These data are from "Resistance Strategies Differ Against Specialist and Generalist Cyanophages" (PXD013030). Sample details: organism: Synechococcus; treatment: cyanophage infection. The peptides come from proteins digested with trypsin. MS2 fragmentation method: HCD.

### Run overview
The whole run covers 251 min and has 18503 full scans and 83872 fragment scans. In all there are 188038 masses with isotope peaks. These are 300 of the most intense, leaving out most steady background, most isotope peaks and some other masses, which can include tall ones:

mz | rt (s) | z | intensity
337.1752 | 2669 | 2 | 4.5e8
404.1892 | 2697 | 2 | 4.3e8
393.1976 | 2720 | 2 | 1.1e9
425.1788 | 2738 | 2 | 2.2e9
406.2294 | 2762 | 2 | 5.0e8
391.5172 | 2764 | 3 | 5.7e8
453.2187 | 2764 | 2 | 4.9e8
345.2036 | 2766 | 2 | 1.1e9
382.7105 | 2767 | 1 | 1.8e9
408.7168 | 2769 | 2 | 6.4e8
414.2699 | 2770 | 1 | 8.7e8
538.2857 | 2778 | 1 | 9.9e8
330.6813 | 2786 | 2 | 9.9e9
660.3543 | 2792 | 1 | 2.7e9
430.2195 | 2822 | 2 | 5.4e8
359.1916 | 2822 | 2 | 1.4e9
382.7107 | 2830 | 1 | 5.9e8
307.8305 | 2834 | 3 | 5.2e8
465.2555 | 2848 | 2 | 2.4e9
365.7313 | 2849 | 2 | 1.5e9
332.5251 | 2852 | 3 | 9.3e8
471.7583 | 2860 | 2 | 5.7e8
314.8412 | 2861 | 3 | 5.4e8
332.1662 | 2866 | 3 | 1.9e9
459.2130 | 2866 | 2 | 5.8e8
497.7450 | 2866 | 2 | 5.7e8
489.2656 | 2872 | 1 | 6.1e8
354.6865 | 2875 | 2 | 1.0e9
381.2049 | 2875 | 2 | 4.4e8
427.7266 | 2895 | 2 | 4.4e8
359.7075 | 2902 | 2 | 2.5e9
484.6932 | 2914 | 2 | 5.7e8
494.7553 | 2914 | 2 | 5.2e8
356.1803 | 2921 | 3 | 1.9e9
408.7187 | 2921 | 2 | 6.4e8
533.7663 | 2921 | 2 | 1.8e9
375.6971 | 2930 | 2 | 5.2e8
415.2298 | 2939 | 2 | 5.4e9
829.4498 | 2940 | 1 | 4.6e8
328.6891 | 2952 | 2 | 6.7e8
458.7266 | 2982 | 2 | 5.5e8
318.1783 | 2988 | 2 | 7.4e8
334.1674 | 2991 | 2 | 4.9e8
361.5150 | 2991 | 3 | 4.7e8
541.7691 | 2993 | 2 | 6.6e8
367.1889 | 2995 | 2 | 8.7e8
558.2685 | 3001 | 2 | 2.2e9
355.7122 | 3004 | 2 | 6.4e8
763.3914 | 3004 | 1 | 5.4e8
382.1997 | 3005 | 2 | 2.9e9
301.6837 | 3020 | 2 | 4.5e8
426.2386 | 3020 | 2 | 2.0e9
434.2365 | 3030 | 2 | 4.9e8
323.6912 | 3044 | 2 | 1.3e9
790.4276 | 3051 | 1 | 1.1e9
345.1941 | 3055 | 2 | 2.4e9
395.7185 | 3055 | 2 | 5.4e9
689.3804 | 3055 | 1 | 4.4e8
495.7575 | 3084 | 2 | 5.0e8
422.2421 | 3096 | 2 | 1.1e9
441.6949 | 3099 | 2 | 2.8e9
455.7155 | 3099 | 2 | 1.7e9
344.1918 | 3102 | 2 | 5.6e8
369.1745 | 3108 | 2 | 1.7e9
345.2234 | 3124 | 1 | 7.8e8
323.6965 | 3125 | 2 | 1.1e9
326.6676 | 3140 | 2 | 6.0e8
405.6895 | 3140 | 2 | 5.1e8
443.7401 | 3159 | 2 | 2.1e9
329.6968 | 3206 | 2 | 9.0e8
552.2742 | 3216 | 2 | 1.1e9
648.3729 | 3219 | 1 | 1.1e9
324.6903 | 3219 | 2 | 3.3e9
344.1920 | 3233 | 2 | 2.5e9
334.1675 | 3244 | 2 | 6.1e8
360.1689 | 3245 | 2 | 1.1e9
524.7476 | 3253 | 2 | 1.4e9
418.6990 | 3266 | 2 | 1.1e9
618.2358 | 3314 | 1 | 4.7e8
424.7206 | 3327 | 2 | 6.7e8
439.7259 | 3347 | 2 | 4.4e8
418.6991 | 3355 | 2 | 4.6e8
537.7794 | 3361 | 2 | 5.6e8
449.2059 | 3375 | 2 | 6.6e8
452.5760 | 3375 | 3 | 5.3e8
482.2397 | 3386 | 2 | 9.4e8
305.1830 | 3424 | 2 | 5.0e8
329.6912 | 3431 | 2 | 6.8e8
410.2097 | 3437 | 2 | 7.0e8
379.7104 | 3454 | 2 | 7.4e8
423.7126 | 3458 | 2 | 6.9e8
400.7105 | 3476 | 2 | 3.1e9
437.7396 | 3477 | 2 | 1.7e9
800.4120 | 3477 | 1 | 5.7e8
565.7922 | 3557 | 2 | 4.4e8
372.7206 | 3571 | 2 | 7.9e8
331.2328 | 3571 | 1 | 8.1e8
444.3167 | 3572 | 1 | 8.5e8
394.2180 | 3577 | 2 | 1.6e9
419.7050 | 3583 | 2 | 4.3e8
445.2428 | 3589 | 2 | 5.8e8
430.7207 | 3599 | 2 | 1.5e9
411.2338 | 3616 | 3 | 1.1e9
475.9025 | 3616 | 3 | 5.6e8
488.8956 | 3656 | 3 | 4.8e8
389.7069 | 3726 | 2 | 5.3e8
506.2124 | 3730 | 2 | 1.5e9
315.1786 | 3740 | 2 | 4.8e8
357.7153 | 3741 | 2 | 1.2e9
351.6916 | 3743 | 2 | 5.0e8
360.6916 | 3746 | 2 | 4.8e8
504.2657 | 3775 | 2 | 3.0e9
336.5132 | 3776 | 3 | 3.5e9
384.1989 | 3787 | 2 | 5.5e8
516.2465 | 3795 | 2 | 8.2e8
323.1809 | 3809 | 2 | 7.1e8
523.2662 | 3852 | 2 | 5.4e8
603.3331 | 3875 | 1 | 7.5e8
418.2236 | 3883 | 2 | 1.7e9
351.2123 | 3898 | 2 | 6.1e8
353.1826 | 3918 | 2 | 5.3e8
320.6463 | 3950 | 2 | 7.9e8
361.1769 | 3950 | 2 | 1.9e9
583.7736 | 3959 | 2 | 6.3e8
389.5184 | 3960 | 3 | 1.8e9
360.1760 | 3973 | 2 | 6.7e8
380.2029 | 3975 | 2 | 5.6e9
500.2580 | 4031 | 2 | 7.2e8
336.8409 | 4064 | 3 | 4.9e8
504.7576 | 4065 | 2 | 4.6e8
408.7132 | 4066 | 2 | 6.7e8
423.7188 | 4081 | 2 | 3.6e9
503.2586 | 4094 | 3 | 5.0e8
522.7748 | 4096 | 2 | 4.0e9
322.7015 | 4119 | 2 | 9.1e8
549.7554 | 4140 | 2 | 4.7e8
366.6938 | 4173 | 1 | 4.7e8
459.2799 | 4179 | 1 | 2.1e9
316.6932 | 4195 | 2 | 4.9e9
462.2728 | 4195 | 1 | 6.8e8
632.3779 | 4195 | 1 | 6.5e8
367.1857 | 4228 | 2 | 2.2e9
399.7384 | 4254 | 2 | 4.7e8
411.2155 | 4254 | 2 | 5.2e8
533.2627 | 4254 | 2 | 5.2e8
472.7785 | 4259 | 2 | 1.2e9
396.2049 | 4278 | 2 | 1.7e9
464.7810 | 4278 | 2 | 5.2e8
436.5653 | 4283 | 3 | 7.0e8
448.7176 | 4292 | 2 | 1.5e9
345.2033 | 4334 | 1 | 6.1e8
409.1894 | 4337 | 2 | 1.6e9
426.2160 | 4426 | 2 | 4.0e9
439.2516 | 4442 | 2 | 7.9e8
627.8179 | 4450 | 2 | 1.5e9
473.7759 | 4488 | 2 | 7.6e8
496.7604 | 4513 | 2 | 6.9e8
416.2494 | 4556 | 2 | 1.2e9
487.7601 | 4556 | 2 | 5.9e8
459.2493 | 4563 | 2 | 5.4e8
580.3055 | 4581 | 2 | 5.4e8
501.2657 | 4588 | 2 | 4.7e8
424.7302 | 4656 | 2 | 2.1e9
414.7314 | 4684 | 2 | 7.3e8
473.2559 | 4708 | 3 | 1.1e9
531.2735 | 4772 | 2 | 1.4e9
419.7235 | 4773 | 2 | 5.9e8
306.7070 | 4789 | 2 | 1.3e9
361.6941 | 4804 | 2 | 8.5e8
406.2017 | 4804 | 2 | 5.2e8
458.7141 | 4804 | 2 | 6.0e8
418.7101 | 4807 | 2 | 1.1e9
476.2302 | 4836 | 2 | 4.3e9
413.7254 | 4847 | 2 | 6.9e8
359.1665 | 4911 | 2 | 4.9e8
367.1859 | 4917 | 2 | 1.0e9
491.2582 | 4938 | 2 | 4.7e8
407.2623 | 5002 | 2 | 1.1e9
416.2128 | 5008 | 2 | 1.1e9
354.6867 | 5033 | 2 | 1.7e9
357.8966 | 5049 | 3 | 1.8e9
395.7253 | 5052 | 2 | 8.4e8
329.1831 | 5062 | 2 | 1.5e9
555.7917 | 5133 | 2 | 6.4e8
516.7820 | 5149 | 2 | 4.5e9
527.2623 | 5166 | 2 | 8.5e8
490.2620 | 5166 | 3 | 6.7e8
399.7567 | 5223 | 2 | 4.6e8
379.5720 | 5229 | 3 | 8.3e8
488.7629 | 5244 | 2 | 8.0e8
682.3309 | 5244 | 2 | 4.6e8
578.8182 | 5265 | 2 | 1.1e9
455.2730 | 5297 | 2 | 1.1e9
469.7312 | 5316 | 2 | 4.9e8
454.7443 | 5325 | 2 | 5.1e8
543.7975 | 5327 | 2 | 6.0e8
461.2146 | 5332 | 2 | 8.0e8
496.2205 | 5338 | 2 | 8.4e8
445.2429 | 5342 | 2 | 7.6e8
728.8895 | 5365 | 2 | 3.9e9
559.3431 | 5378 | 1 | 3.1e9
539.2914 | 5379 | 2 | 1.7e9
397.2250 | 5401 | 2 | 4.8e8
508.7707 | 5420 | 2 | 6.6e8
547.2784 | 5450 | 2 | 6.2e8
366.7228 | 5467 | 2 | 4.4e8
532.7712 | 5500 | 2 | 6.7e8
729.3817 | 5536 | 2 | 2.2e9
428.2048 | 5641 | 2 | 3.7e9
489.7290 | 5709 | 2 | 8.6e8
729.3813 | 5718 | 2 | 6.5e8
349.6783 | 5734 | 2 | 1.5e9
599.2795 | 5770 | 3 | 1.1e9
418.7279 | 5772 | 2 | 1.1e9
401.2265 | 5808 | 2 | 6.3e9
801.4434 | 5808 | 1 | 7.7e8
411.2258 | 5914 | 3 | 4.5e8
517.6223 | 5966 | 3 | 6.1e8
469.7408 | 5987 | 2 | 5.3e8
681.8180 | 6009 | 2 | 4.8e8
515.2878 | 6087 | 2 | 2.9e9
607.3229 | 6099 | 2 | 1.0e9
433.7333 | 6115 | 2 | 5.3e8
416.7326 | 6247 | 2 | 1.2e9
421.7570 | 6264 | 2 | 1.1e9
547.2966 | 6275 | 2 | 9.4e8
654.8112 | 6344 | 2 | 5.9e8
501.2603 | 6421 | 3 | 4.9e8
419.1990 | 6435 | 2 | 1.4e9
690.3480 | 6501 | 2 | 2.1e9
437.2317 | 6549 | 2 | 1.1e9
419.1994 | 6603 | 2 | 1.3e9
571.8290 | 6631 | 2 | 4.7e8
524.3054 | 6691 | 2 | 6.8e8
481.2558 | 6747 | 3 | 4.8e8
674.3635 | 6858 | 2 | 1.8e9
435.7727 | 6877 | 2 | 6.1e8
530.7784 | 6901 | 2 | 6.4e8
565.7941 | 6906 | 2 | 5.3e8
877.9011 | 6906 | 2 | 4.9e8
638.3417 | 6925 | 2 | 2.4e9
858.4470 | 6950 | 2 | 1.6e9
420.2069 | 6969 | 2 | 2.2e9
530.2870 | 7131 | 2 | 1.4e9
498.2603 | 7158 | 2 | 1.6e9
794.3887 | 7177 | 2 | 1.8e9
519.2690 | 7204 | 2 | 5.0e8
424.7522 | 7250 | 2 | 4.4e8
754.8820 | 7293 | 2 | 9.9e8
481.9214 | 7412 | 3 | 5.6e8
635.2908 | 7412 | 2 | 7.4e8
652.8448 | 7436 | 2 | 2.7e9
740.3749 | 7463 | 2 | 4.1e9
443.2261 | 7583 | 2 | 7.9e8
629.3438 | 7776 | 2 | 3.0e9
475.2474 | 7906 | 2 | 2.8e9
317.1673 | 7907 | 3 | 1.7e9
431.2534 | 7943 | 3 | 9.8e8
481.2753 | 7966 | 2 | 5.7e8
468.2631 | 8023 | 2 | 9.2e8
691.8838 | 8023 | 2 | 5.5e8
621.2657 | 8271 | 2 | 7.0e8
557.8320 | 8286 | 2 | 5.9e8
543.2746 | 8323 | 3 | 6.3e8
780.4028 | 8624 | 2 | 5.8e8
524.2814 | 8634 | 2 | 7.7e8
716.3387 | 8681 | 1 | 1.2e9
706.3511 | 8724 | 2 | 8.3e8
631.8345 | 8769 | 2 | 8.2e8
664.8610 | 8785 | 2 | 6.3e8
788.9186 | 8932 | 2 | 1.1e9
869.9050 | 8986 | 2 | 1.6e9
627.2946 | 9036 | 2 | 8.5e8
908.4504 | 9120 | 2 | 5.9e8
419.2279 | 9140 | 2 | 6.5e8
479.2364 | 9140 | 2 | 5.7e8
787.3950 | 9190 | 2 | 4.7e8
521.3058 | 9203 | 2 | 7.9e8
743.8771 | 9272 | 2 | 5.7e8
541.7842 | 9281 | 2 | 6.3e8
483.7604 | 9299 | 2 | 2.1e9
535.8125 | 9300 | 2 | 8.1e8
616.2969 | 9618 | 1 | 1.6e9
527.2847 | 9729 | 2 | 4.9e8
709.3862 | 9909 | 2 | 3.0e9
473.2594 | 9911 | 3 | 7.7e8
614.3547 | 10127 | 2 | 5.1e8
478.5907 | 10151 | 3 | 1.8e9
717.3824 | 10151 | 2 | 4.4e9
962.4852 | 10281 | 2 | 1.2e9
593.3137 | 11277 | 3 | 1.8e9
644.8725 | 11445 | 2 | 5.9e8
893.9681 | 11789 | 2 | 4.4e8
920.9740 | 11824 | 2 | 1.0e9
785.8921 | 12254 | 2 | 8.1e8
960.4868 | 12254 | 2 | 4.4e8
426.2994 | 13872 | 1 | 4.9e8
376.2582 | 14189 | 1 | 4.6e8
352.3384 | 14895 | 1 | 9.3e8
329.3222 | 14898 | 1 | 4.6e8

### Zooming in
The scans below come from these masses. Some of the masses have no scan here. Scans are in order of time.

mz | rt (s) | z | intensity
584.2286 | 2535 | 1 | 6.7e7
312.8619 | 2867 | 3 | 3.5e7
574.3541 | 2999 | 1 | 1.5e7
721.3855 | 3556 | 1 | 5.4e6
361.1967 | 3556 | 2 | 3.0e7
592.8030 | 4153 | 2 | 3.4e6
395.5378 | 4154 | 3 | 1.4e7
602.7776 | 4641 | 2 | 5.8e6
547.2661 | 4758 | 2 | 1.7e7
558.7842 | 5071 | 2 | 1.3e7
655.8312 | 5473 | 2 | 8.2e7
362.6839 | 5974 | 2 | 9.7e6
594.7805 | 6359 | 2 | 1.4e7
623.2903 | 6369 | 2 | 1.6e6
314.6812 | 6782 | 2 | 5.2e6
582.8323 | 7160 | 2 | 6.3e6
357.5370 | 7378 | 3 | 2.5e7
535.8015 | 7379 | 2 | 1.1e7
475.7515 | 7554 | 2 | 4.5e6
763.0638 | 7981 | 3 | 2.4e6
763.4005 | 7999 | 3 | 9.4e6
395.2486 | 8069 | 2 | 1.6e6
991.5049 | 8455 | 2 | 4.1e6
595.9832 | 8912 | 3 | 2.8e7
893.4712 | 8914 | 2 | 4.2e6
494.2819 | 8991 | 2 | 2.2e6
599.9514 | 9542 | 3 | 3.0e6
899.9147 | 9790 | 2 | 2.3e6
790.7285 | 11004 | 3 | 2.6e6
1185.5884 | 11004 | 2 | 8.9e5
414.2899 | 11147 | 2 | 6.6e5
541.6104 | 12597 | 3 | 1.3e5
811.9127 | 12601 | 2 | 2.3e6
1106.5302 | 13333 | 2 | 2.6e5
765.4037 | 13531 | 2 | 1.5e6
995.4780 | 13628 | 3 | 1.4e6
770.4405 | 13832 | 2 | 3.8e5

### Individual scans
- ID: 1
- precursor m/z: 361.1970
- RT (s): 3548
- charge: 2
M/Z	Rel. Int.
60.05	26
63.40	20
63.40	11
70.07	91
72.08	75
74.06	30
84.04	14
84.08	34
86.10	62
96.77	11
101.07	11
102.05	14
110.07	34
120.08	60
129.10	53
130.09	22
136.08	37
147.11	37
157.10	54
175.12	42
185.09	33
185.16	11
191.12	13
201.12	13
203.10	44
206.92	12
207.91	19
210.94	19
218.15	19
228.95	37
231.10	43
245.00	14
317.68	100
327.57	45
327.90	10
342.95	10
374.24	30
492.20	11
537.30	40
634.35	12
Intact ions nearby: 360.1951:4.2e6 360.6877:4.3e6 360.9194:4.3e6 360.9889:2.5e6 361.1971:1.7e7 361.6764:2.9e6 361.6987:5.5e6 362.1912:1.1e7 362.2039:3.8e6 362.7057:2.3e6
Peak labels: 317.68 (y6^2); 70.07 (immonium P); 72.08 (immonium V); 157.10 (a2); 129.10 (y1-H2O); 537.30 (y5); 147.11 (y1); 136.08 (immonium Y); 84.08 (immonium K-NH3); 185.09 (b2); 374.24 (y4); 60.05 (a1); 130.09 (y1-NH3); 218.15 (y2); 201.12 (y2-NH3); 634.35 (y6)
Sequences that fit: {"SPYGVAK": "99%"}

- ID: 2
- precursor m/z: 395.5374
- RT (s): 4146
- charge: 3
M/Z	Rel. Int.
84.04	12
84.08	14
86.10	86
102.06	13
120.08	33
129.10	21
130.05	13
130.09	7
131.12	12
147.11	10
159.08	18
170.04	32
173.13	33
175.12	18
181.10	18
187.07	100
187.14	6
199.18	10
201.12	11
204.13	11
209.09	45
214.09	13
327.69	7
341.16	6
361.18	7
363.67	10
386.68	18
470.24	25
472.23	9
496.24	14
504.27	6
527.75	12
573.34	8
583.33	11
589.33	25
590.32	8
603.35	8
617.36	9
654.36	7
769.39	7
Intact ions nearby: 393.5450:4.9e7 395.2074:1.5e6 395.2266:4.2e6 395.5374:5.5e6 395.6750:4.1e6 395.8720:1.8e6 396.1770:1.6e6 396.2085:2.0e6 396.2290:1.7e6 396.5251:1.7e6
Peak labels: 86.10 (immonium L/I); 470.24 (y4); 175.12 (y1); 84.04 (immonium Q-NH3); 527.75 (y10-NH3^2); 583.33 (y5); 472.23 (y9^2); 769.39 (y7); 327.69 (y6^2); 654.36 (y6)
Sequences that fit: {"LQSSDALSHAR": "99%"}

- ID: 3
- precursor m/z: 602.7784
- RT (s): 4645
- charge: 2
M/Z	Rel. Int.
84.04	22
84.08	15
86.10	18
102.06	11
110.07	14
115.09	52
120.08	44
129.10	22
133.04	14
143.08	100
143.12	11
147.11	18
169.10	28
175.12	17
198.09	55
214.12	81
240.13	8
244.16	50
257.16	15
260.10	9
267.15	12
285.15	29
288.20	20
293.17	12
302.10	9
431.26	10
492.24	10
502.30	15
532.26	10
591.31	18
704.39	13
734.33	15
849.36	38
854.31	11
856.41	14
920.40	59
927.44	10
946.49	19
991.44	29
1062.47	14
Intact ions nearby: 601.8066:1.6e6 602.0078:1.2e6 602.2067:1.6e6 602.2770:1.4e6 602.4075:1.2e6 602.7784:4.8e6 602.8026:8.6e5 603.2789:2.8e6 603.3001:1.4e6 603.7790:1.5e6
Peak labels: 143.08 (b2); 214.12 (b3); 920.40 (y8); 115.09 (a2); 244.16 (y2); 849.36 (y7); 285.15 (b4); 991.44 (y9); 129.10 (y1-H2O); 86.10 (immonium L/I); 147.11 (y1); 734.33 (y6); 257.16 (a4); 84.08 (immonium K-NH3); 1062.47 (y10); 927.44 (y9-CH4SO); 302.10 (internal-ADD)
Sequences that fit: {"AAAAADDM[Oxidation]DLPK": "99%"}
Probably co-isolated: VC[Carbamidomethyl]NQIVSTER, charge 2, m/z 603.30; its peaks: 175.12 (y1); 260.10 (b2); 492.24 (y4); 591.31 (y5); 704.39 (y6); 946.49 (y8)

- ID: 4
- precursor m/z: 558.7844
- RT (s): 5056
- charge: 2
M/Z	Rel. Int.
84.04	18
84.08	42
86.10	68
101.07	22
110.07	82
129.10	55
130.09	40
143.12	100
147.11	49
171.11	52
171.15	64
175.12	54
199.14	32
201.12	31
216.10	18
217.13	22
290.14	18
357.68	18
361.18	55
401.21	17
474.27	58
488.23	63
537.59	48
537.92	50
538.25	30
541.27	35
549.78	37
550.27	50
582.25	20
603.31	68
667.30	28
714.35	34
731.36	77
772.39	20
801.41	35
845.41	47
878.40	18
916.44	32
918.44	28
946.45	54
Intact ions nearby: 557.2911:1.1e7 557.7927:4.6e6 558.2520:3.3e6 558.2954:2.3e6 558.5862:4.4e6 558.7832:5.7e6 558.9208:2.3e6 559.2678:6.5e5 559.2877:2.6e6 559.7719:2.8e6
Peak labels: 143.12 (a2); 603.31 (y5); 86.10 (immonium L/I); 474.27 (y4); 361.18 (y3); 946.45 (y8); 175.12 (y1); 171.11 (b2); 550.27 (prec-NH3^2); 845.41 (y7); 549.78 (prec-H2O^2); 101.07 (immonium Q); 290.14 (y2); 84.04 (immonium E-H2O); 216.10 (internal-TN)
Sequences that fit: {"GLTNQEIADR": "99%"}

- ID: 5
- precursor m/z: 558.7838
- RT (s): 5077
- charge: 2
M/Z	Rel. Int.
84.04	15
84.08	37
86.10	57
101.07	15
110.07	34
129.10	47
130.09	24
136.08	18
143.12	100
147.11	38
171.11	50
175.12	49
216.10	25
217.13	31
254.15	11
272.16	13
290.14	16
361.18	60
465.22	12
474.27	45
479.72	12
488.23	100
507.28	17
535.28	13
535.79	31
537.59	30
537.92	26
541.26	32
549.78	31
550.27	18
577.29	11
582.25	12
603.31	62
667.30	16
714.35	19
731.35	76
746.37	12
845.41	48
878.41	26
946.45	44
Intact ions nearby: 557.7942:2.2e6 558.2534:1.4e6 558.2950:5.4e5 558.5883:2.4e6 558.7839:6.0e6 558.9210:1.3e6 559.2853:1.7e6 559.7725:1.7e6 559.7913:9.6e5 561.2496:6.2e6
Same precursor as scan 4 and at about the same time. Recurring here: that scan's b2, y1, y2, y3, y4, y5, y7 and y8.
Peak labels: 143.12 (a2); 603.31 (y5); 361.18 (y3); 86.10 (immonium L/I); 171.11 (b2); 175.12 (y1); 845.41 (y7); 474.27 (y4); 946.45 (y8); 549.78 (prec-H2O^2); 216.10 (internal-TN); 550.27 (prec-NH3^2); 290.14 (y2); 101.07 (immonium Q); 84.04 (immonium E-H2O); 272.16 (b3); 465.22 (y8-NH3^2); 254.15 (b3-H2O)
Sequences that fit: {"GLTNQEIADR": "99%"}

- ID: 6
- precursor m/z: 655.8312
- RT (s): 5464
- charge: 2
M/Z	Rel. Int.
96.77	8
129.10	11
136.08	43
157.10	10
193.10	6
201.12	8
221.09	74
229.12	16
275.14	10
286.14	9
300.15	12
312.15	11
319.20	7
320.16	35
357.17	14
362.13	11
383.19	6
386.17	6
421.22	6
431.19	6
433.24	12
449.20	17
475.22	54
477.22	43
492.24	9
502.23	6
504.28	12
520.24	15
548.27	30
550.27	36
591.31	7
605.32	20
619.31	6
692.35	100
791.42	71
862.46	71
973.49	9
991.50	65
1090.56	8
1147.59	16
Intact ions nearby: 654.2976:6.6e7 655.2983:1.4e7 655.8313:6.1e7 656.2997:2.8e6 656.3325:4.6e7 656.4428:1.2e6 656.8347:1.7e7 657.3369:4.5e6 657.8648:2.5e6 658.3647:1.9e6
Peak labels: 221.09 (b1); 862.46 (y8); 991.50 (y9); 136.08 (immonium Y); 320.16 (b2); 449.20 (b3); 275.14 (y5^2); 973.49 (y9-H2O); 193.10 (a1); 431.19 (b3-H2O)
Sequences that fit: {"[Carbamidomethyl]-YVELTVTASDR": "35%"}

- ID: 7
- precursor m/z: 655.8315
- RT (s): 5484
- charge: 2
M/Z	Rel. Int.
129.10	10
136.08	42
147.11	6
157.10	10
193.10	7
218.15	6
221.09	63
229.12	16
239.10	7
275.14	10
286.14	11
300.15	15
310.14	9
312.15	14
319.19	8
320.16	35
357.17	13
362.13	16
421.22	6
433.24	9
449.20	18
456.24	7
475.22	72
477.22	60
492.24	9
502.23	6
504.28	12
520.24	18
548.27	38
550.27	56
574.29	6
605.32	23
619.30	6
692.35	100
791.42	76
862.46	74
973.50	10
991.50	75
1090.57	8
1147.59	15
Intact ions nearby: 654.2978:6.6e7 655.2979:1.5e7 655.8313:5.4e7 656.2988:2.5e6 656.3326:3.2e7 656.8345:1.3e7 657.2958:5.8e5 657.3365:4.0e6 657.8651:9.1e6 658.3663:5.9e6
Peak labels: 991.50 (y9); 862.46 (y8); 221.09 (b1); 136.08 (immonium Y); 320.16 (b2); 449.20 (b3); 973.50 (y9-H2O); 1090.57 (y10); 193.10 (a1)
Sequences that fit: {"[Carbamidomethyl]-YVELTVTASDR": "35%"}

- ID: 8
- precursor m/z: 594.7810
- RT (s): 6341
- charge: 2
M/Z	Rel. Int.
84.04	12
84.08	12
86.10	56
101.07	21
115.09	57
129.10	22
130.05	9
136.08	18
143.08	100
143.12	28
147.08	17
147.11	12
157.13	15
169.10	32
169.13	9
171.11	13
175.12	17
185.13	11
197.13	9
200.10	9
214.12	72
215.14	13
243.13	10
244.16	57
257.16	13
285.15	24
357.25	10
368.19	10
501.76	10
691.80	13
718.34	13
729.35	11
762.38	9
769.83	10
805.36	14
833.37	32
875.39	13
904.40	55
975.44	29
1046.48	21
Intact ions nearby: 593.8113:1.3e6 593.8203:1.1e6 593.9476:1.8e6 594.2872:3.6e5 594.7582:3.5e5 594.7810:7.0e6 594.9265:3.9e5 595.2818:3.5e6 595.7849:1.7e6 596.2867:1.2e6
Compared with scan 3, this peptide measures about 15.99 Da lighter. Shared peaks include that scan's b2, b3, b4, y1 and y2. Shifted by that mass: that scan's y6 to 718.34, y7 to 833.37, y8 to 904.40, y9 to 975.44, y10 to 1046.48.
Peak labels: 143.08 (b2); 214.12 (b3); 244.16 (y2); 115.09 (a2); 86.10 (immonium L/I); 904.40 (y8); 833.37 (y7); 975.44 (y9); 285.15 (b4); 129.10 (y1-H2O); 1046.48 (y10); 257.16 (a4); 718.34 (y6); 147.11 (y1); 84.08 (immonium K-NH3); 357.25 (y3)
Sequences that fit: {"AAAAADDMDLPK": "99%"}

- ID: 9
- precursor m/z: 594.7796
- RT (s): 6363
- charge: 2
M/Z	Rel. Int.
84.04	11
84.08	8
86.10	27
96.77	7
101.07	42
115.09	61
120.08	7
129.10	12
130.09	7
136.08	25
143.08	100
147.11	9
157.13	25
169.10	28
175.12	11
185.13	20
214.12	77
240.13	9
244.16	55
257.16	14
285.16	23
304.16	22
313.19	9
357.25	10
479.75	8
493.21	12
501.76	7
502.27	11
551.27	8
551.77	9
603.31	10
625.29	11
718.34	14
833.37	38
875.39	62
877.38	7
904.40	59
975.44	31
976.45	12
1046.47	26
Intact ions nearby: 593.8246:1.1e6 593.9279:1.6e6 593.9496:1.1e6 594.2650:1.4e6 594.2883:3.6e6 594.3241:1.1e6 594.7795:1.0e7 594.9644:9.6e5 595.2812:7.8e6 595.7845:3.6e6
Same precursor as scan 8 and at about the same time. Shared peaks include scan 8's y1, y2, y3, y6, y7, y8, y9 and y10.
Peak labels: 143.08 (b2); 214.12 (b3); 115.09 (a2); 904.40 (y8); 244.16 (y2); 833.37 (y7); 975.44 (y9); 86.10 (immonium L/I); 1046.47 (y10); 285.16 (b4); 718.34 (y6); 257.16 (a4); 129.10 (y1-H2O); 357.25 (y3); 603.31 (y5); 147.11 (y1); 84.08 (immonium K-NH3); 130.09 (y1-NH3)
Sequences that fit: {"AAAAADDMDLPK": "99%"}

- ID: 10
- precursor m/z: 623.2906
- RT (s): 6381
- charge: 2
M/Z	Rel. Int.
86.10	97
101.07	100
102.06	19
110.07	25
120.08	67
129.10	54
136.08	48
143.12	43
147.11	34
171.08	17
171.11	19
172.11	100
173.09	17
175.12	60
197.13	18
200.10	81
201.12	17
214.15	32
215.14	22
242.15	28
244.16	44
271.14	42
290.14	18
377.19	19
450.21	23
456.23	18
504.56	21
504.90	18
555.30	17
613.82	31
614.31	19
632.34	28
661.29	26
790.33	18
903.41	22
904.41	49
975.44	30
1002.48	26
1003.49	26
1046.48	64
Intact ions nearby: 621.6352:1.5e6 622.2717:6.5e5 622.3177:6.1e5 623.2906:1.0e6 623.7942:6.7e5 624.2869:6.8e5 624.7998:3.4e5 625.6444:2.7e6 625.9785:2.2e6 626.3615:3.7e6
Peak labels: 172.11 (a2); 101.07 (a1); 86.10 (immonium L/I); 200.10 (b2); 1046.48 (y10); 129.10 (y1-H2O); 904.41 (y8); 244.16 (y2); 271.14 (b3); 147.11 (y1); 975.44 (y9)
Sequences that fit: {"[Carbamidomethyl]-AAAAADDMDLPK": "35%"}

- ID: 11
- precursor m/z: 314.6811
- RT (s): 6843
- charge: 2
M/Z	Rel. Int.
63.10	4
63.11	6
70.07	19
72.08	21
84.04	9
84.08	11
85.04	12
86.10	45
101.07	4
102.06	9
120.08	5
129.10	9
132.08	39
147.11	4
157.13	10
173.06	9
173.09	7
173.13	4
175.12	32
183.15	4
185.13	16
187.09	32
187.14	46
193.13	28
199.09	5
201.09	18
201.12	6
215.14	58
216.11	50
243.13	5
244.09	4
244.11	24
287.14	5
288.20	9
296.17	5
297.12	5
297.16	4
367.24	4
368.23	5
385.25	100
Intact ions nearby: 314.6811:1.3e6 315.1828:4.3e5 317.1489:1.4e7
Peak labels: nothing assigned
Sequences that fit: unassigned

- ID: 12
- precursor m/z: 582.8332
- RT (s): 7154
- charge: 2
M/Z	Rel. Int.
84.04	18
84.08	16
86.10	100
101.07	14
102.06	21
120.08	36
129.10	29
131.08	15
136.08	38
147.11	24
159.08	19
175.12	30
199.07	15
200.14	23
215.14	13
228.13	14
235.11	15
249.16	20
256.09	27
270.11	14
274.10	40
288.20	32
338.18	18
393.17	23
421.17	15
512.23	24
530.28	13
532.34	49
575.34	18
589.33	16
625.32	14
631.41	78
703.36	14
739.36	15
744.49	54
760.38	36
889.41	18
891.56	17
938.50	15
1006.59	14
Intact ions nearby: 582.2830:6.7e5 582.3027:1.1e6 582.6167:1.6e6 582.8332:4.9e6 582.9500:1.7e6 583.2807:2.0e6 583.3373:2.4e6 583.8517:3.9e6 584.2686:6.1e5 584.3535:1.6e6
Peak labels: 86.10 (immonium L/I); 631.41 (y5); 744.49 (y6); 532.34 (y4); 274.10 (b3); 120.08 (immonium F); 129.10 (y1-H2O); 256.09 (b3-H2O); 147.11 (y1); 393.17 (a4); 159.08 (b2); 891.56 (y7); 84.08 (immonium K-NH3); 131.08 (a2); 421.17 (b4); 1006.59 (y8)
Sequences that fit: {"ASDFLVSK[Carbamidomethyl]IK": "70%"}

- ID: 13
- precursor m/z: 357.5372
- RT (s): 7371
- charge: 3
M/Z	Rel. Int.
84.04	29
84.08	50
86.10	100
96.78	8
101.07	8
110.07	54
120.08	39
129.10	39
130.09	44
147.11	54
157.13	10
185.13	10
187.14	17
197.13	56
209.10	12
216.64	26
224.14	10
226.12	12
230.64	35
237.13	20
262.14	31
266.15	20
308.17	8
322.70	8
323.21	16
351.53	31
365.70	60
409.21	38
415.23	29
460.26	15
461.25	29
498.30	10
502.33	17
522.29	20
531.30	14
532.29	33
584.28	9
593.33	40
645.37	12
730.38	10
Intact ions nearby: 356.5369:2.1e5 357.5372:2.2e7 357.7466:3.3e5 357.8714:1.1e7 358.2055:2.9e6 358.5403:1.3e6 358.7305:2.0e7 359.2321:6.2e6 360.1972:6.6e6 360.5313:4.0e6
Peak labels: 86.10 (immonium L/I); 365.70 (y6^2); 147.11 (y1); 110.07 (immonium H); 84.08 (immonium K-NH3); 130.09 (y1-NH3); 593.33 (y5); 120.08 (immonium F); 129.10 (y1-H2O); 409.21 (y3); 230.64 (b4-H2O^2); 532.29 (b5-NH3); 262.14 (y2); 351.53 (prec-H2O^3); 415.23 (y7^2); 461.25 (b4-NH3); 84.04 (immonium Q-NH3); 522.29 (y4); 237.13 (internal-VH); 266.15 (b5-H2O^2); 323.21 (b3-H2O); 460.26 (b4-H2O); 531.30 (b5-H2O); 209.10 (internal-HA); 645.37 (b6-NH3); 185.13 (internal-AL); 730.38 (y6); 157.13 (internal-AL-CO); 224.14 (b2-H2O); 322.70 (b6-H2O^2); 101.07 (a1); 308.17 (internal-VHA)
Sequences that fit: {"QLVHALFDK": "99%"}

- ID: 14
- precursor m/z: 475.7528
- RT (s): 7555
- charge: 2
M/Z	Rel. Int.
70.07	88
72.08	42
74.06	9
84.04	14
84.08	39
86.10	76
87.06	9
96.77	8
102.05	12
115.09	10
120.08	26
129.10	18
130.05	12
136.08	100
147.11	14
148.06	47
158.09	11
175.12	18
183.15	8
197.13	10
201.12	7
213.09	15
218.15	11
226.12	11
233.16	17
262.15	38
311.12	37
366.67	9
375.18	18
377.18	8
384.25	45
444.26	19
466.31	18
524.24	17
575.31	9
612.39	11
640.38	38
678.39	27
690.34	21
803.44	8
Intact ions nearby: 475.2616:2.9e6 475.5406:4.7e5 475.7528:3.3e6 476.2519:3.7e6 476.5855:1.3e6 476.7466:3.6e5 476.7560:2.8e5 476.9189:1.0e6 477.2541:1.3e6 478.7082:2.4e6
Peak labels: 136.08 (immonium Y); 70.07 (immonium P); 86.10 (immonium L/I); 148.06 (y1); 72.08 (immonium V); 84.08 (immonium K-NH3); 640.38 (b6); 311.12 (y2); 444.26 (b4); 84.04 (immonium E-H2O); 102.05 (immonium E); 130.05 (y1-H2O); 612.39 (a6); 197.13 (internal-PV); 803.44 (b7)
Sequences that fit: {"KAMLPVYE": "45%"}

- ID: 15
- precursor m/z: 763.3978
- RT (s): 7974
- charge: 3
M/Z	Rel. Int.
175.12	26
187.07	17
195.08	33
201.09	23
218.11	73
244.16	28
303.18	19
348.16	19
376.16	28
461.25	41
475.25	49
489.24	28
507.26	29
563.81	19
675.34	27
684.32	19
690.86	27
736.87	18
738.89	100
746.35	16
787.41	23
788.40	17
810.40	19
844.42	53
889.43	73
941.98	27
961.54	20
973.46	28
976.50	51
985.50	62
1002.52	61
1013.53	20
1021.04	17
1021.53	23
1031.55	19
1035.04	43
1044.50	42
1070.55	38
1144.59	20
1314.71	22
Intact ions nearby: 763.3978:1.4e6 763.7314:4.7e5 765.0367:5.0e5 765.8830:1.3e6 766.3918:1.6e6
Peak labels: 844.42 (y9); 1044.50 (y11); 973.46 (y10); 175.12 (y1); 787.41 (y8); 303.18 (y3)
Sequences that fit: {"VTINK[Carboxymethyl]DTTTIVAEGNEAAVGAR": "35%"}

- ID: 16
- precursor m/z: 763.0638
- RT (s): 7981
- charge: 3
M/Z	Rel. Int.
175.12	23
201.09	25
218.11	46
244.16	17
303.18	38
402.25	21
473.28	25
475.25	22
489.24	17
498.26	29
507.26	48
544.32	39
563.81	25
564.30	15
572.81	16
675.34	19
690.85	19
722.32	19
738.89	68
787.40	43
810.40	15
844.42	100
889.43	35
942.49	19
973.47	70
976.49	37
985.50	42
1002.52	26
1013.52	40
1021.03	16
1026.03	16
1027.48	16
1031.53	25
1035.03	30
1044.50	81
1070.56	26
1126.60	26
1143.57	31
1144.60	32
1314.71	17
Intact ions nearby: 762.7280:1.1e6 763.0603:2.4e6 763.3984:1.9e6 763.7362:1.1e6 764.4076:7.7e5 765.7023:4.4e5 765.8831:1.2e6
Peak labels: 844.42 (y9); 1044.50 (y11); 973.47 (y10); 507.26 (b9-H2O^2); 787.40 (y8); 1013.52 (b9-H2O); 544.32 (y6); 303.18 (y3); 1143.57 (y12); 1035.03 (y20-H2O^2); 1126.60 (b10-H2O); 201.09 (internal-AE); 1031.53 (b9); 563.81 (b10-H2O^2); 473.28 (y5); 175.12 (y1); 402.25 (y4); 572.81 (b10^2); 1027.48 (y11-NH3); 564.30 (b10-NH3^2)
Sequences that fit: {"VTINK[Carbamidomethyl]DTTTIVAEGNEAAVGAR": "35%", "[Carbamidomethyl]-VTINKDTTTIVAEGNEAAVGAR": "25%", "VTINKD[Carbamidomethyl]TTTIVAEGNEAAVGAR": "5%"}
Localization is not certain.

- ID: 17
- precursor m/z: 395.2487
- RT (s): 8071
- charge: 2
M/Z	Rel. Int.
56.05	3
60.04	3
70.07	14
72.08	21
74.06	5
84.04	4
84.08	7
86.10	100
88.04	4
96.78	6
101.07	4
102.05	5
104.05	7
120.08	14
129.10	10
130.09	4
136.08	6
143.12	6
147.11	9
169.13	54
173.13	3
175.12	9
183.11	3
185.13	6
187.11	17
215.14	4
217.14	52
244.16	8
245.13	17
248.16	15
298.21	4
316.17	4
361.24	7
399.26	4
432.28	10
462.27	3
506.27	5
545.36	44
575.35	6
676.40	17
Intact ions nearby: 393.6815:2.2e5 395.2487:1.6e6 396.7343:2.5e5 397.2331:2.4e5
Peak labels: 86.10 (immonium L/I); 217.14 (a2); 545.36 (y5); 676.40 (y6); 245.13 (b2); 248.16 (y2); 129.10 (y1-H2O); 432.28 (y4); 147.11 (y1); 84.08 (immonium K-NH3); 361.24 (y3); 104.05 (immonium M); 185.13 (internal-LA); 74.06 (immonium T); 316.17 (internal-MLA); 298.21 (internal-LAL); 215.14 (internal-LT); 130.09 (y1-NH3); 399.26 (internal-LALT)
Sequences that fit: {"LMLALTK": "99%"}

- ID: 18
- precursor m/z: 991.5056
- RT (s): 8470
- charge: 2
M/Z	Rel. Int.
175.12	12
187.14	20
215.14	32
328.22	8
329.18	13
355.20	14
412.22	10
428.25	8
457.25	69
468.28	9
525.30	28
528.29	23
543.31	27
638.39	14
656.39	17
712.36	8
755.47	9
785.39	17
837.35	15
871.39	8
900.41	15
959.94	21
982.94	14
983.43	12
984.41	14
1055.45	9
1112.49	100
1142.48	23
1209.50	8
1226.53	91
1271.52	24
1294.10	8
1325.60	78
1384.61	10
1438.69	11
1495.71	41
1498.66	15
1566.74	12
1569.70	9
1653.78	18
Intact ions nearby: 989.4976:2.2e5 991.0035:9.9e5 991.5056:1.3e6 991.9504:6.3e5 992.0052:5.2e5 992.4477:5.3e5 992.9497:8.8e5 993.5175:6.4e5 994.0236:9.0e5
Peak labels: nothing assigned
Sequences that fit: unidentified
Several fragments fit a peptide of similar m/z: TIISAGIVNPDDQEAPANR, charge 2, m/z 991.00; its peaks: 175.12 (y1); 215.14 (b2); 328.22 (b3); 457.25 (y4); 528.29 (y5); 543.31 (b6); 656.39 (b7); 755.47 (b8); 785.39 (y7); 900.41 (y8); 1112.49 (y10); 1226.53 (y11); 1325.60 (y12); 1438.69 (y13); 1495.71 (y14); 1566.74 (y15); 1653.78 (y16)

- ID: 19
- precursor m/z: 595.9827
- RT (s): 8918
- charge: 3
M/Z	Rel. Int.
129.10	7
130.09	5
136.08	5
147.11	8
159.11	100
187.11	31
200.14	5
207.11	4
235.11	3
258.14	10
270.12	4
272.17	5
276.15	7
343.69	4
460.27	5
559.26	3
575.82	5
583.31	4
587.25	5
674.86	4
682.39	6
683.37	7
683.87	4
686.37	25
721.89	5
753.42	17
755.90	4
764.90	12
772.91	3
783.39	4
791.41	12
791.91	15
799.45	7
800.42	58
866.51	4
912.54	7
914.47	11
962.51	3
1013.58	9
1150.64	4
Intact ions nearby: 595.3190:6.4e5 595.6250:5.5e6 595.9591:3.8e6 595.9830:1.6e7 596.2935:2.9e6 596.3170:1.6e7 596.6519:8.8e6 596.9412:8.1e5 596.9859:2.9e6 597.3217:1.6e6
Peak labels: 159.11 (a2); 800.42 (y14^2); 187.11 (b2); 686.37 (y6); 791.91 (y14-NH3^2); 791.41 (y14-H2O^2); 764.90 (y13^2); 258.14 (b3); 1013.58 (y9); 147.11 (y1); 683.37 (y12^2); 129.10 (y1-H2O); 799.45 (y7); 912.54 (y8); 276.15 (y2); 460.27 (y4); 136.08 (immonium Y); 575.82 (y10^2); 130.09 (y1-NH3); 674.86 (y12-NH3^2); 343.69 (y6^2); 1150.64 (y10); 207.11 (internal-AY-CO); 755.90 (b14^2); 235.11 (internal-AY)
Sequences that fit: {"SVAYTNHTLLPEALEK": "99%"}

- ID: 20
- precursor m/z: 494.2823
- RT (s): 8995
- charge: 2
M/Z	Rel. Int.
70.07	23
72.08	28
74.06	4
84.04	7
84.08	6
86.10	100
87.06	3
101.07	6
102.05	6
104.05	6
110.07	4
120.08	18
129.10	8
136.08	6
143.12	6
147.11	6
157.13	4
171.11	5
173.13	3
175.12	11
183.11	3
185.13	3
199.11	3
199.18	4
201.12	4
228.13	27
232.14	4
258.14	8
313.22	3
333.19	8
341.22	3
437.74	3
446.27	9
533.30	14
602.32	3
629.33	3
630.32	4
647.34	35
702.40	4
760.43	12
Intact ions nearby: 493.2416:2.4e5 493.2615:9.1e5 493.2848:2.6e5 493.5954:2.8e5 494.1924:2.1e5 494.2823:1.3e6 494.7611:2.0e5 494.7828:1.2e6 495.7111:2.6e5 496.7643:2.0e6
Peak labels: 86.10 (immonium L/I); 647.34 (y6); 228.13 (b3); 533.30 (y5); 760.43 (y7); 175.12 (y1); 446.27 (y4); 333.19 (y3); 143.12 (internal-GL-CO); 171.11 (internal-GL); 232.14 (y2); 74.06 (immonium T); 201.12 (internal-SL); 630.32 (y6-NH3); 87.06 (a2); 313.22 (a4); 341.22 (b4); 629.33 (y6-H2O); 183.11 (internal-SL-H2O); 173.13 (internal-SL-CO)
Sequences that fit: {"GGLLNSLTGR": "99%"}

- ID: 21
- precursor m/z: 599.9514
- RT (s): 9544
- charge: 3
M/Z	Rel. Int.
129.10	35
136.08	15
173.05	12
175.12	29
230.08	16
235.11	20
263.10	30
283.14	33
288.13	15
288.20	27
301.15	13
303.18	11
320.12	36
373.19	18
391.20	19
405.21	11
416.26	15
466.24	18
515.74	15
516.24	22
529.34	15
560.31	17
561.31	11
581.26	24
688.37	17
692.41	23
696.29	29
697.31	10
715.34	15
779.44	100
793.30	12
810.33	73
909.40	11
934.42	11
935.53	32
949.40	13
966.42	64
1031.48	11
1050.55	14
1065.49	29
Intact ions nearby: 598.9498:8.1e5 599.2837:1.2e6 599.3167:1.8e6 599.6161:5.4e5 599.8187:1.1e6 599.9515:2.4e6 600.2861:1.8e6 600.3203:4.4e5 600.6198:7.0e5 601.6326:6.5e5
Peak labels: 810.33 (y6); 966.42 (y8); 1065.49 (y9); 696.29 (y5); 175.12 (y1); 581.26 (y4); 466.24 (y3); 230.08 (b3); 136.08 (immonium Y); 715.34 (b8-H2O); 949.40 (y8-NH3); 793.30 (y6-NH3); 173.05 (b2); 405.21 (internal-VGTF); 909.40 (y7)
Sequences that fit: {"GDGVGTFVVGVNDDQYR": "98%"}

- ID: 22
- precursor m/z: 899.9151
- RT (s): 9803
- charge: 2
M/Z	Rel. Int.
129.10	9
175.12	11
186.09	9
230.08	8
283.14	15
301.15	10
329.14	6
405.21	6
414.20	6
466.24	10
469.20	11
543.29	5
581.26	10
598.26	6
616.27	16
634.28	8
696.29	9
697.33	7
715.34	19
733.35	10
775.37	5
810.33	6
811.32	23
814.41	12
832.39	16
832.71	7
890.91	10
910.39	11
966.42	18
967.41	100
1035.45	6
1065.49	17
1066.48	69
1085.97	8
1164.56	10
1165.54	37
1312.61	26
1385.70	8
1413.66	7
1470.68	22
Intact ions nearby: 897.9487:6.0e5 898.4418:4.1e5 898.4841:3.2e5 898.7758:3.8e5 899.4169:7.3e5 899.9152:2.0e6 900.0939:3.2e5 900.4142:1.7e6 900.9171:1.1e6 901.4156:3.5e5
Compared with scan 21, the neutral mass is about 0.98 Da heavier. Recurring here: that scan's b3, y1, y3, y4 and y5. Shifted by that mass: scan 21's y6 to 811.32, y7 to 910.39, y8 to 967.41, y9 to 1066.48.
Peak labels: 967.41 (y8); 1066.48 (y9); 1165.54 (y10); 1312.61 (y11); 811.32 (y6); 1470.68 (y13); 715.34 (b8-H2O); 616.27 (b7-H2O); 814.41 (b9-H2O); 910.39 (y7); 469.20 (b6-H2O); 175.12 (y1); 466.24 (y3); 733.35 (b8); 581.26 (y4); 301.15 (a4); 890.91 (prec-H2O^2); 696.29 (y5); 230.08 (b3); 634.28 (b7); 1413.66 (y12); 405.21 (internal-VGTF); 329.14 (b4)
Sequences that fit: {"GDGVGTFVVGVN[Deamidated]DDQYR": "99%"}

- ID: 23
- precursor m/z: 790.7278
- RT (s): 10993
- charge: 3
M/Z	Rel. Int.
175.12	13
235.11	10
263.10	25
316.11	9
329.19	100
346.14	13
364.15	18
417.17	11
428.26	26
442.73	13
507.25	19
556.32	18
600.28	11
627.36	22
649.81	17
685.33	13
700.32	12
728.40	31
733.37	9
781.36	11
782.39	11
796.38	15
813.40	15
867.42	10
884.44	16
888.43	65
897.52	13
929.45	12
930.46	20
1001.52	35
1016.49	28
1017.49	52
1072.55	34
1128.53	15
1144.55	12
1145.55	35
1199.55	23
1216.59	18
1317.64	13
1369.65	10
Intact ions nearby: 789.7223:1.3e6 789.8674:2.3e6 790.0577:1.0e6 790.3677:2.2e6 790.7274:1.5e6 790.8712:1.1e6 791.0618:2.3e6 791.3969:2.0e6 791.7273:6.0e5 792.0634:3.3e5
Peak labels: 329.19 (y3); 888.43 (y8); 1001.52 (y9); 1072.55 (y10); 728.40 (y7); 428.26 (y4); 1199.55 (b11); 627.36 (y6); 556.32 (y5); 884.44 (b8); 796.38 (b7-NH3); 175.12 (y1); 700.32 (b6); 867.42 (b8-NH3); 1369.65 (b13); 316.11 (internal-EAD)
Sequences that fit: {"QQLSDQLAEADVAIC[Carbamidomethyl]TAQVPGR": "99%"}

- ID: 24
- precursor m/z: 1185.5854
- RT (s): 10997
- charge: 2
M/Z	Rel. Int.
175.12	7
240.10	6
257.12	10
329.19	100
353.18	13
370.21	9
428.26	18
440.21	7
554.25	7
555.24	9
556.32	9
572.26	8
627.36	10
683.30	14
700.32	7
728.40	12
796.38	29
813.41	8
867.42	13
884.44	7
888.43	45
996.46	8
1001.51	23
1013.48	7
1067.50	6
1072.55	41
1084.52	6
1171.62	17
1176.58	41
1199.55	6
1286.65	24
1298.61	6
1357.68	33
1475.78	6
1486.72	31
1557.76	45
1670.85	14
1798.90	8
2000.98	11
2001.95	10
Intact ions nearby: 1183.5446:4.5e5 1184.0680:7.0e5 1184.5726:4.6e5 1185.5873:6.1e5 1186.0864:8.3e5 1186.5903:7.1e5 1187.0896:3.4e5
Same neutral mass as scan 23, at another charge and at about the same time. The peaks in common include that scan's y3, y4, y5, y6, y7, y8, y9 and y10.
Peak labels: 329.19 (y3); 888.43 (y8); 1557.76 (y15); 1176.58 (prec-H2O^2); 1072.55 (y10); 1357.68 (y13); 1486.72 (y14); 796.38 (b7-NH3); 1286.65 (y12); 1001.51 (y9); 428.26 (y4); 1171.62 (y11); 1670.85 (y16); 683.30 (b6-NH3); 353.18 (b3-NH3); 867.42 (b8-NH3); 728.40 (y7); 2000.98 (y19); 627.36 (y6); 257.12 (b2); 556.32 (y5); 370.21 (b3); 555.24 (b5-NH3); 1798.90 (y17); 996.46 (b9-NH3); 572.26 (b5); 813.41 (b7); 554.25 (b5-H2O); 175.12 (y1); 884.44 (b8); 1013.48 (b9); 440.21 (b4-NH3); 700.32 (b6); 1298.61 (b12); 240.10 (b2-NH3); 1084.52 (b10); 1067.50 (b10-NH3); 1199.55 (b11)
Sequences that fit: {"QQLSDQLAEADVAIC[Carbamidomethyl]TAQVPGR": "99%"}

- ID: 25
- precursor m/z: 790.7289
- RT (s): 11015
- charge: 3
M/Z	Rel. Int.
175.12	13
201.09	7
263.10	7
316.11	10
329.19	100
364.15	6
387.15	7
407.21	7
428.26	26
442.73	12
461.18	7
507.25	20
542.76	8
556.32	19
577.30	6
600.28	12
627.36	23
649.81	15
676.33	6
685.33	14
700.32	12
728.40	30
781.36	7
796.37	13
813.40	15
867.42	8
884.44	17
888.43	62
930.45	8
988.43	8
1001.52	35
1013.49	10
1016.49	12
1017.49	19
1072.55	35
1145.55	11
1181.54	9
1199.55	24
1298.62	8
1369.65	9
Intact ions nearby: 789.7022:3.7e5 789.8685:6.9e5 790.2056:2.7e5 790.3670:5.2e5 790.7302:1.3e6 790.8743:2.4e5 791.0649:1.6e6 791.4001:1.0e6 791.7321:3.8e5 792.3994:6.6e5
The same precursor as scan 23 and at about the same time. Recurring here: scan 23's y3, y4, y5, y6, y7, y8, y9 and y10.
Peak labels: 329.19 (y3); 888.43 (y8); 1001.52 (y9); 1072.55 (y10); 728.40 (y7); 428.26 (y4); 1199.55 (b11); 627.36 (y6); 556.32 (y5); 884.44 (b8); 175.12 (y1); 700.32 (b6); 316.11 (internal-EAD); 1013.49 (b9); 1369.65 (b13); 1181.54 (b11-H2O); 867.42 (b8-NH3); 1298.62 (b12); 201.09 (internal-AE); 387.15 (internal-AEAD); 461.18 (internal-C[Carbamidomethyl]TAQ)
Sequences that fit: {"QQLSDQLAEADVAIC[Carbamidomethyl]TAQVPGR": "99%"}

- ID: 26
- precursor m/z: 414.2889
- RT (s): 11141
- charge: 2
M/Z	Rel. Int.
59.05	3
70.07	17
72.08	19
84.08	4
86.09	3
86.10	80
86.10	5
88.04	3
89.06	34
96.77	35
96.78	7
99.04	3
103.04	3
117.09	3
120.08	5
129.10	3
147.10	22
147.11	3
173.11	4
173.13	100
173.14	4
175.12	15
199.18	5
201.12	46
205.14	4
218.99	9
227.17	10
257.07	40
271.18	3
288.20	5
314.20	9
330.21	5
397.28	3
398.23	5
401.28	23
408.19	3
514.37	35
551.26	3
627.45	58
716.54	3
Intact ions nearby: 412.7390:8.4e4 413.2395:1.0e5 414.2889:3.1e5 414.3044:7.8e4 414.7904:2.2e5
Peak labels: 173.13 (a2); 86.10 (immonium L/I); 627.45 (y5); 201.12 (b2); 514.37 (y4); 401.28 (y3); 175.12 (y1); 227.17 (internal-LL); 314.20 (b3); 288.20 (y2); 199.18 (internal-LL-CO); 271.18 (y2-NH3)
Sequences that fit: {"LSLLLLR": "95%"}

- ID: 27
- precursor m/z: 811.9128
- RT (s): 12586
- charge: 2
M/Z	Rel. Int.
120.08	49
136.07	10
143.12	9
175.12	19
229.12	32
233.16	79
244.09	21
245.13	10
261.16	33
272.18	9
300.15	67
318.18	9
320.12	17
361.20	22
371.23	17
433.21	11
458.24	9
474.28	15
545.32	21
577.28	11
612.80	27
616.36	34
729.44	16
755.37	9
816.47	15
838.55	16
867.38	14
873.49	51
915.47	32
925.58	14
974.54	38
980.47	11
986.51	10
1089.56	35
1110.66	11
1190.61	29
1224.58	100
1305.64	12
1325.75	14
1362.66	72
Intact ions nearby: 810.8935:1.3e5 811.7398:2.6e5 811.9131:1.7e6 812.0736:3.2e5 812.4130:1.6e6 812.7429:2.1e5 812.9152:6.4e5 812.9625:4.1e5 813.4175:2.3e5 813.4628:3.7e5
Peak labels: 1224.58 (y10); 300.15 (b3); 120.08 (immonium F); 229.12 (b2); 612.80 (y10^2); 175.12 (y1); 867.38 (y7); 1305.64 (y11-H2O); 980.47 (y8); 755.37 (y13^2)
Sequences that fit: {"LDAVPFLFEEEGTR": "90%"}

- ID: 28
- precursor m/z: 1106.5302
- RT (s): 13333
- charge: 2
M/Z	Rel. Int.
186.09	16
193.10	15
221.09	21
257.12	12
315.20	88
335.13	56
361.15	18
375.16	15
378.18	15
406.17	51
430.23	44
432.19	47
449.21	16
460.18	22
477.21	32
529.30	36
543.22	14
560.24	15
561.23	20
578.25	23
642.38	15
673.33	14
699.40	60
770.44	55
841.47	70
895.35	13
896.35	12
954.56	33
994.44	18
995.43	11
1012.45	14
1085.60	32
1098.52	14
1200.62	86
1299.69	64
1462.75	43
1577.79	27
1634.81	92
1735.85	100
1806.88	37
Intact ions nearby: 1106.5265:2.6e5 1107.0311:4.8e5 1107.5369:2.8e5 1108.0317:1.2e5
Peak labels: 1735.85 (y17); 1634.81 (y16); 315.20 (y3); 1200.62 (y12); 841.47 (y9); 1299.69 (y13); 699.40 (y7); 335.13 (b3); 770.44 (y8); 406.17 (b4); 430.23 (y4); 1462.75 (y14); 1806.88 (y18); 529.30 (y5); 954.56 (y10); 477.21 (b5); 1085.60 (y11); 1577.79 (y15); 578.25 (b6); 460.18 (b5-NH3); 221.09 (b2); 561.23 (b6-NH3); 449.21 (a5); 186.09 (internal-NA); 193.10 (a2); 642.38 (y6); 378.18 (a4); 560.24 (b6-H2O); 895.35 (b9-H2O); 257.12 (internal-NAA); 896.35 (b9-NH3)
Sequences that fit: {"GYNAATGDYVDMLAAGIVDPAK": "99%"}

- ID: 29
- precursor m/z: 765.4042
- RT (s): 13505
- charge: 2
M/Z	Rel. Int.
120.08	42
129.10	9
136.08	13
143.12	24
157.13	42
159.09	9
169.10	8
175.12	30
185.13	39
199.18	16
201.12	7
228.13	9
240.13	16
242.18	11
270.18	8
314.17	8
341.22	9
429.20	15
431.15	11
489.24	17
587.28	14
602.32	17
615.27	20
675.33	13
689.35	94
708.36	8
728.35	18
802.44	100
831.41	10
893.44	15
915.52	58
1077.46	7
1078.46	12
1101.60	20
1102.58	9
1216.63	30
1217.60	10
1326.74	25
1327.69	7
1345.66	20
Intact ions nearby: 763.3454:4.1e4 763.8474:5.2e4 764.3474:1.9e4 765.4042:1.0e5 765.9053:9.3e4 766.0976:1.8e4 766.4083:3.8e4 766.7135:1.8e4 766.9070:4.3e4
Peak labels: 802.44 (y7); 689.35 (y6); 915.52 (y8); 157.13 (a2); 185.13 (b2); 1216.63 (y10); 175.12 (y1); 615.27 (b5); 1101.60 (y9); 1345.66 (y11); 728.35 (b6); 489.24 (y4); 602.32 (y5); 429.20 (b4); 587.28 (a5); 431.15 (internal-EDW); 159.09 (immonium W); 228.13 (internal-LN); 314.17 (b3); 201.12 (internal-IS)
Sequences that fit: {"ALEDWLISLNAER": "99%"}

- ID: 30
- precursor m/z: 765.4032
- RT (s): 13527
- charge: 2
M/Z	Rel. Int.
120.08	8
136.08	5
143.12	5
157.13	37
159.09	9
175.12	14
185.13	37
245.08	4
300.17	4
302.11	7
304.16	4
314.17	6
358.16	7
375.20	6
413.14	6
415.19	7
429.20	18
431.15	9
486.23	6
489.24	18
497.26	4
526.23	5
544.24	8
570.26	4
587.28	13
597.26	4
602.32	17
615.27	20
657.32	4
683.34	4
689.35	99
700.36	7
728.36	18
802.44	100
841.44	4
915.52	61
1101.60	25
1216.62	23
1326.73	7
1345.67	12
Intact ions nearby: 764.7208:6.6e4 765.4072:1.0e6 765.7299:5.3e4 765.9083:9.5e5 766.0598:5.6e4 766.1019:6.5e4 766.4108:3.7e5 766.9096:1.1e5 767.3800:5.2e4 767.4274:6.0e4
The same precursor as scan 29 and at about the same time. Recurring here: scan 29's y4, y5, y6, y7, y8, y9, y10 and y11.
Peak labels: 802.44 (y7); 689.35 (y6); 915.52 (y8); 157.13 (a2); 185.13 (b2); 1101.60 (y9); 1216.62 (y10); 615.27 (b5); 728.36 (b6); 429.20 (b4); 489.24 (y4); 602.32 (y5); 175.12 (y1); 587.28 (a5); 1345.67 (y11); 431.15 (internal-EDW); 159.09 (immonium W); 544.24 (internal-LEDW); 415.19 (internal-DWL); 302.11 (internal-DW); 358.16 (internal-LED); 700.36 (a6); 314.17 (b3); 375.20 (y3); 413.14 (internal-EDW-H2O); 304.16 (y2); 300.17 (internal-WL); 841.44 (b7); 597.26 (b5-H2O); 245.08 (internal-ED)
Sequences that fit: {"ALEDWLISLNAER": "99%"}

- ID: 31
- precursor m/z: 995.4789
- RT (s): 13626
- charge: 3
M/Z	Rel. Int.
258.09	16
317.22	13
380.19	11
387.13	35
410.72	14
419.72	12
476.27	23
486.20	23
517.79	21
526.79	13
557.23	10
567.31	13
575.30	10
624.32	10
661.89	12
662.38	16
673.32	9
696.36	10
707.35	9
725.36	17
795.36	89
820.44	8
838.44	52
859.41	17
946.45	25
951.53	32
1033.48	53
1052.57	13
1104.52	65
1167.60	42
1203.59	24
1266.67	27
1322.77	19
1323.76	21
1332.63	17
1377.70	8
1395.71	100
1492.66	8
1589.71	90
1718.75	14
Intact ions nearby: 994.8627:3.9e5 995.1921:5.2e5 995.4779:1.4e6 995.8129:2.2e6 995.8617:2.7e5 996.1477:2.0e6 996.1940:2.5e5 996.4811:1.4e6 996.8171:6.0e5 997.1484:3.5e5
Peak labels: 1395.71 (b12); 1589.71 (y14); 795.36 (y14^2); 1104.52 (y10); 1033.48 (y9); 838.44 (b7); 1167.60 (b10); 387.13 (internal-EPC[Carbamidomethyl]); 951.53 (b8); 1266.67 (b11); 946.45 (y8); 1203.59 (y11); 476.27 (b8^2); 486.20 (internal-VEPC[Carbamidomethyl]); 517.79 (b9-H2O^2); 1332.63 (y12); 859.41 (y7); 725.36 (b6); 258.09 (internal-PC[Carbamidomethyl]); 410.72 (b7-H2O^2); 1718.75 (y15); 567.31 (y5); 1052.57 (b9); 526.79 (b9^2); 317.22 (y3); 419.72 (b7^2); 380.19 (b3); 696.36 (y6); 557.23 (internal-PC[Carbamidomethyl]EVA); 575.30 (b10-H2O^2); 624.32 (b5); 707.35 (b6-H2O); 1492.66 (y13); 820.44 (b7-H2O); 1377.70 (b12-H2O)
Sequences that fit: {"HELPFTLLTDVEPC[Carbamidomethyl]EVASSYESYGLK": "99%"}

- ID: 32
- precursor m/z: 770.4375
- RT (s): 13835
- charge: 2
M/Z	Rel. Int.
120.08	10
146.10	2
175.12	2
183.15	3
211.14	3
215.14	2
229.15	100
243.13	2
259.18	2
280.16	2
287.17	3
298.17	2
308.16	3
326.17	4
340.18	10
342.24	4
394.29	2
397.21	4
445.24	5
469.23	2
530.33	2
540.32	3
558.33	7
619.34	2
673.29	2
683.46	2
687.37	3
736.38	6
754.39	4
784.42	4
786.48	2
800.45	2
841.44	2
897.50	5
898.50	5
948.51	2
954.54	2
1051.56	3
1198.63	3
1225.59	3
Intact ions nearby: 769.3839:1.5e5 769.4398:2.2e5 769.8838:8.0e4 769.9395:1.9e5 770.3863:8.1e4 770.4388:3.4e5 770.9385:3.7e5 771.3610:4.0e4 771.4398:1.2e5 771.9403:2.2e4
Peak labels: 229.15 (y2); 340.18 (internal-PLE); 120.08 (immonium F); 558.33 (internal-PSLFL); 736.38 (b7-H2O); 898.50 (y8-H2O isotope); 445.24 (internal-PSLF); 897.50 (y8-H2O); 397.21 (b4-H2O); 342.24 (y3); 754.39 (b7); 326.17 (b3-H2O); 1198.63 (b11); 211.14 (y2-H2O); 1051.56 (b10); 786.48 (y7); 215.14 (a2); 298.17 (internal-PSL); 243.13 (b2); 280.16 (internal-PSL-H2O)
Sequences that fit: {"ELTAPLEPSLFLPL": "90%"}

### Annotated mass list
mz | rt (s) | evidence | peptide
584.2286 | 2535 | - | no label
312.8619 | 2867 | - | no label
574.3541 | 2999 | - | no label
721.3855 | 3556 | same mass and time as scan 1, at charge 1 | SPYGVAK
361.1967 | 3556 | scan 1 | SPYGVAK
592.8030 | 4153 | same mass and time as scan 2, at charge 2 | LQSSDALSHAR
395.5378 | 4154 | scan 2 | LQSSDALSHAR
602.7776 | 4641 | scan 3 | AAAAADDM[Oxidation]DLPK
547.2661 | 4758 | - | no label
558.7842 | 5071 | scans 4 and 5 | GLTNQEIADR
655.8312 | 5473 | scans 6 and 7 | [Carbamidomethyl]-YVELTVTASDR (only a guess)
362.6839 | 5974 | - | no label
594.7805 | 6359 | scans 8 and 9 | AAAAADDMDLPK
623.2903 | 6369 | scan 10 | [Carbamidomethyl]-AAAAADDMDLPK (only a guess)
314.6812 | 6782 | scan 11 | no label
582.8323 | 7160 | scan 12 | ASDFLVSK[Carbamidomethyl]IK (uncertain)
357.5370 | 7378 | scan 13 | QLVHALFDK
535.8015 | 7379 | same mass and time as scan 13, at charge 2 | QLVHALFDK
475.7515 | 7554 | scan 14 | KAMLPVYE (only a guess)
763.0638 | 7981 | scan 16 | VTINK[Carbamidomethyl]DTTTIVAEGNEAAVGAR (only a guess)
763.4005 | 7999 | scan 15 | VTINK[Carboxymethyl]DTTTIVAEGNEAAVGAR (only a guess)
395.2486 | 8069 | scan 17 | LMLALTK
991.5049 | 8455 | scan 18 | no label
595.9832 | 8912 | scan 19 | SVAYTNHTLLPEALEK
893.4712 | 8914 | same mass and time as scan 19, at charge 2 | SVAYTNHTLLPEALEK
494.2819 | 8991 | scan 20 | GGLLNSLTGR
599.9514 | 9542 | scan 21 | GDGVGTFVVGVNDDQYR
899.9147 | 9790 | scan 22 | GDGVGTFVVGVN[Deamidated]DDQYR
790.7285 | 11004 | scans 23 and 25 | QQLSDQLAEADVAIC[Carbamidomethyl]TAQVPGR
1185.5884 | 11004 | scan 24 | QQLSDQLAEADVAIC[Carbamidomethyl]TAQVPGR
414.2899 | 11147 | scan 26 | LSLLLLR
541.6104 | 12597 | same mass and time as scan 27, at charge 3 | LDAVPFLFEEEGTR
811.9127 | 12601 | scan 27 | LDAVPFLFEEEGTR
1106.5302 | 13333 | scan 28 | GYNAATGDYVDMLAAGIVDPAK
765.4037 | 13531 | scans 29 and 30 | ALEDWLISLNAER
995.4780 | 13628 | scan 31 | HELPFTLLTDVEPC[Carbamidomethyl]EVASSYESYGLK
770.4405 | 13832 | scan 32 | ELTAPLEPSLFLPL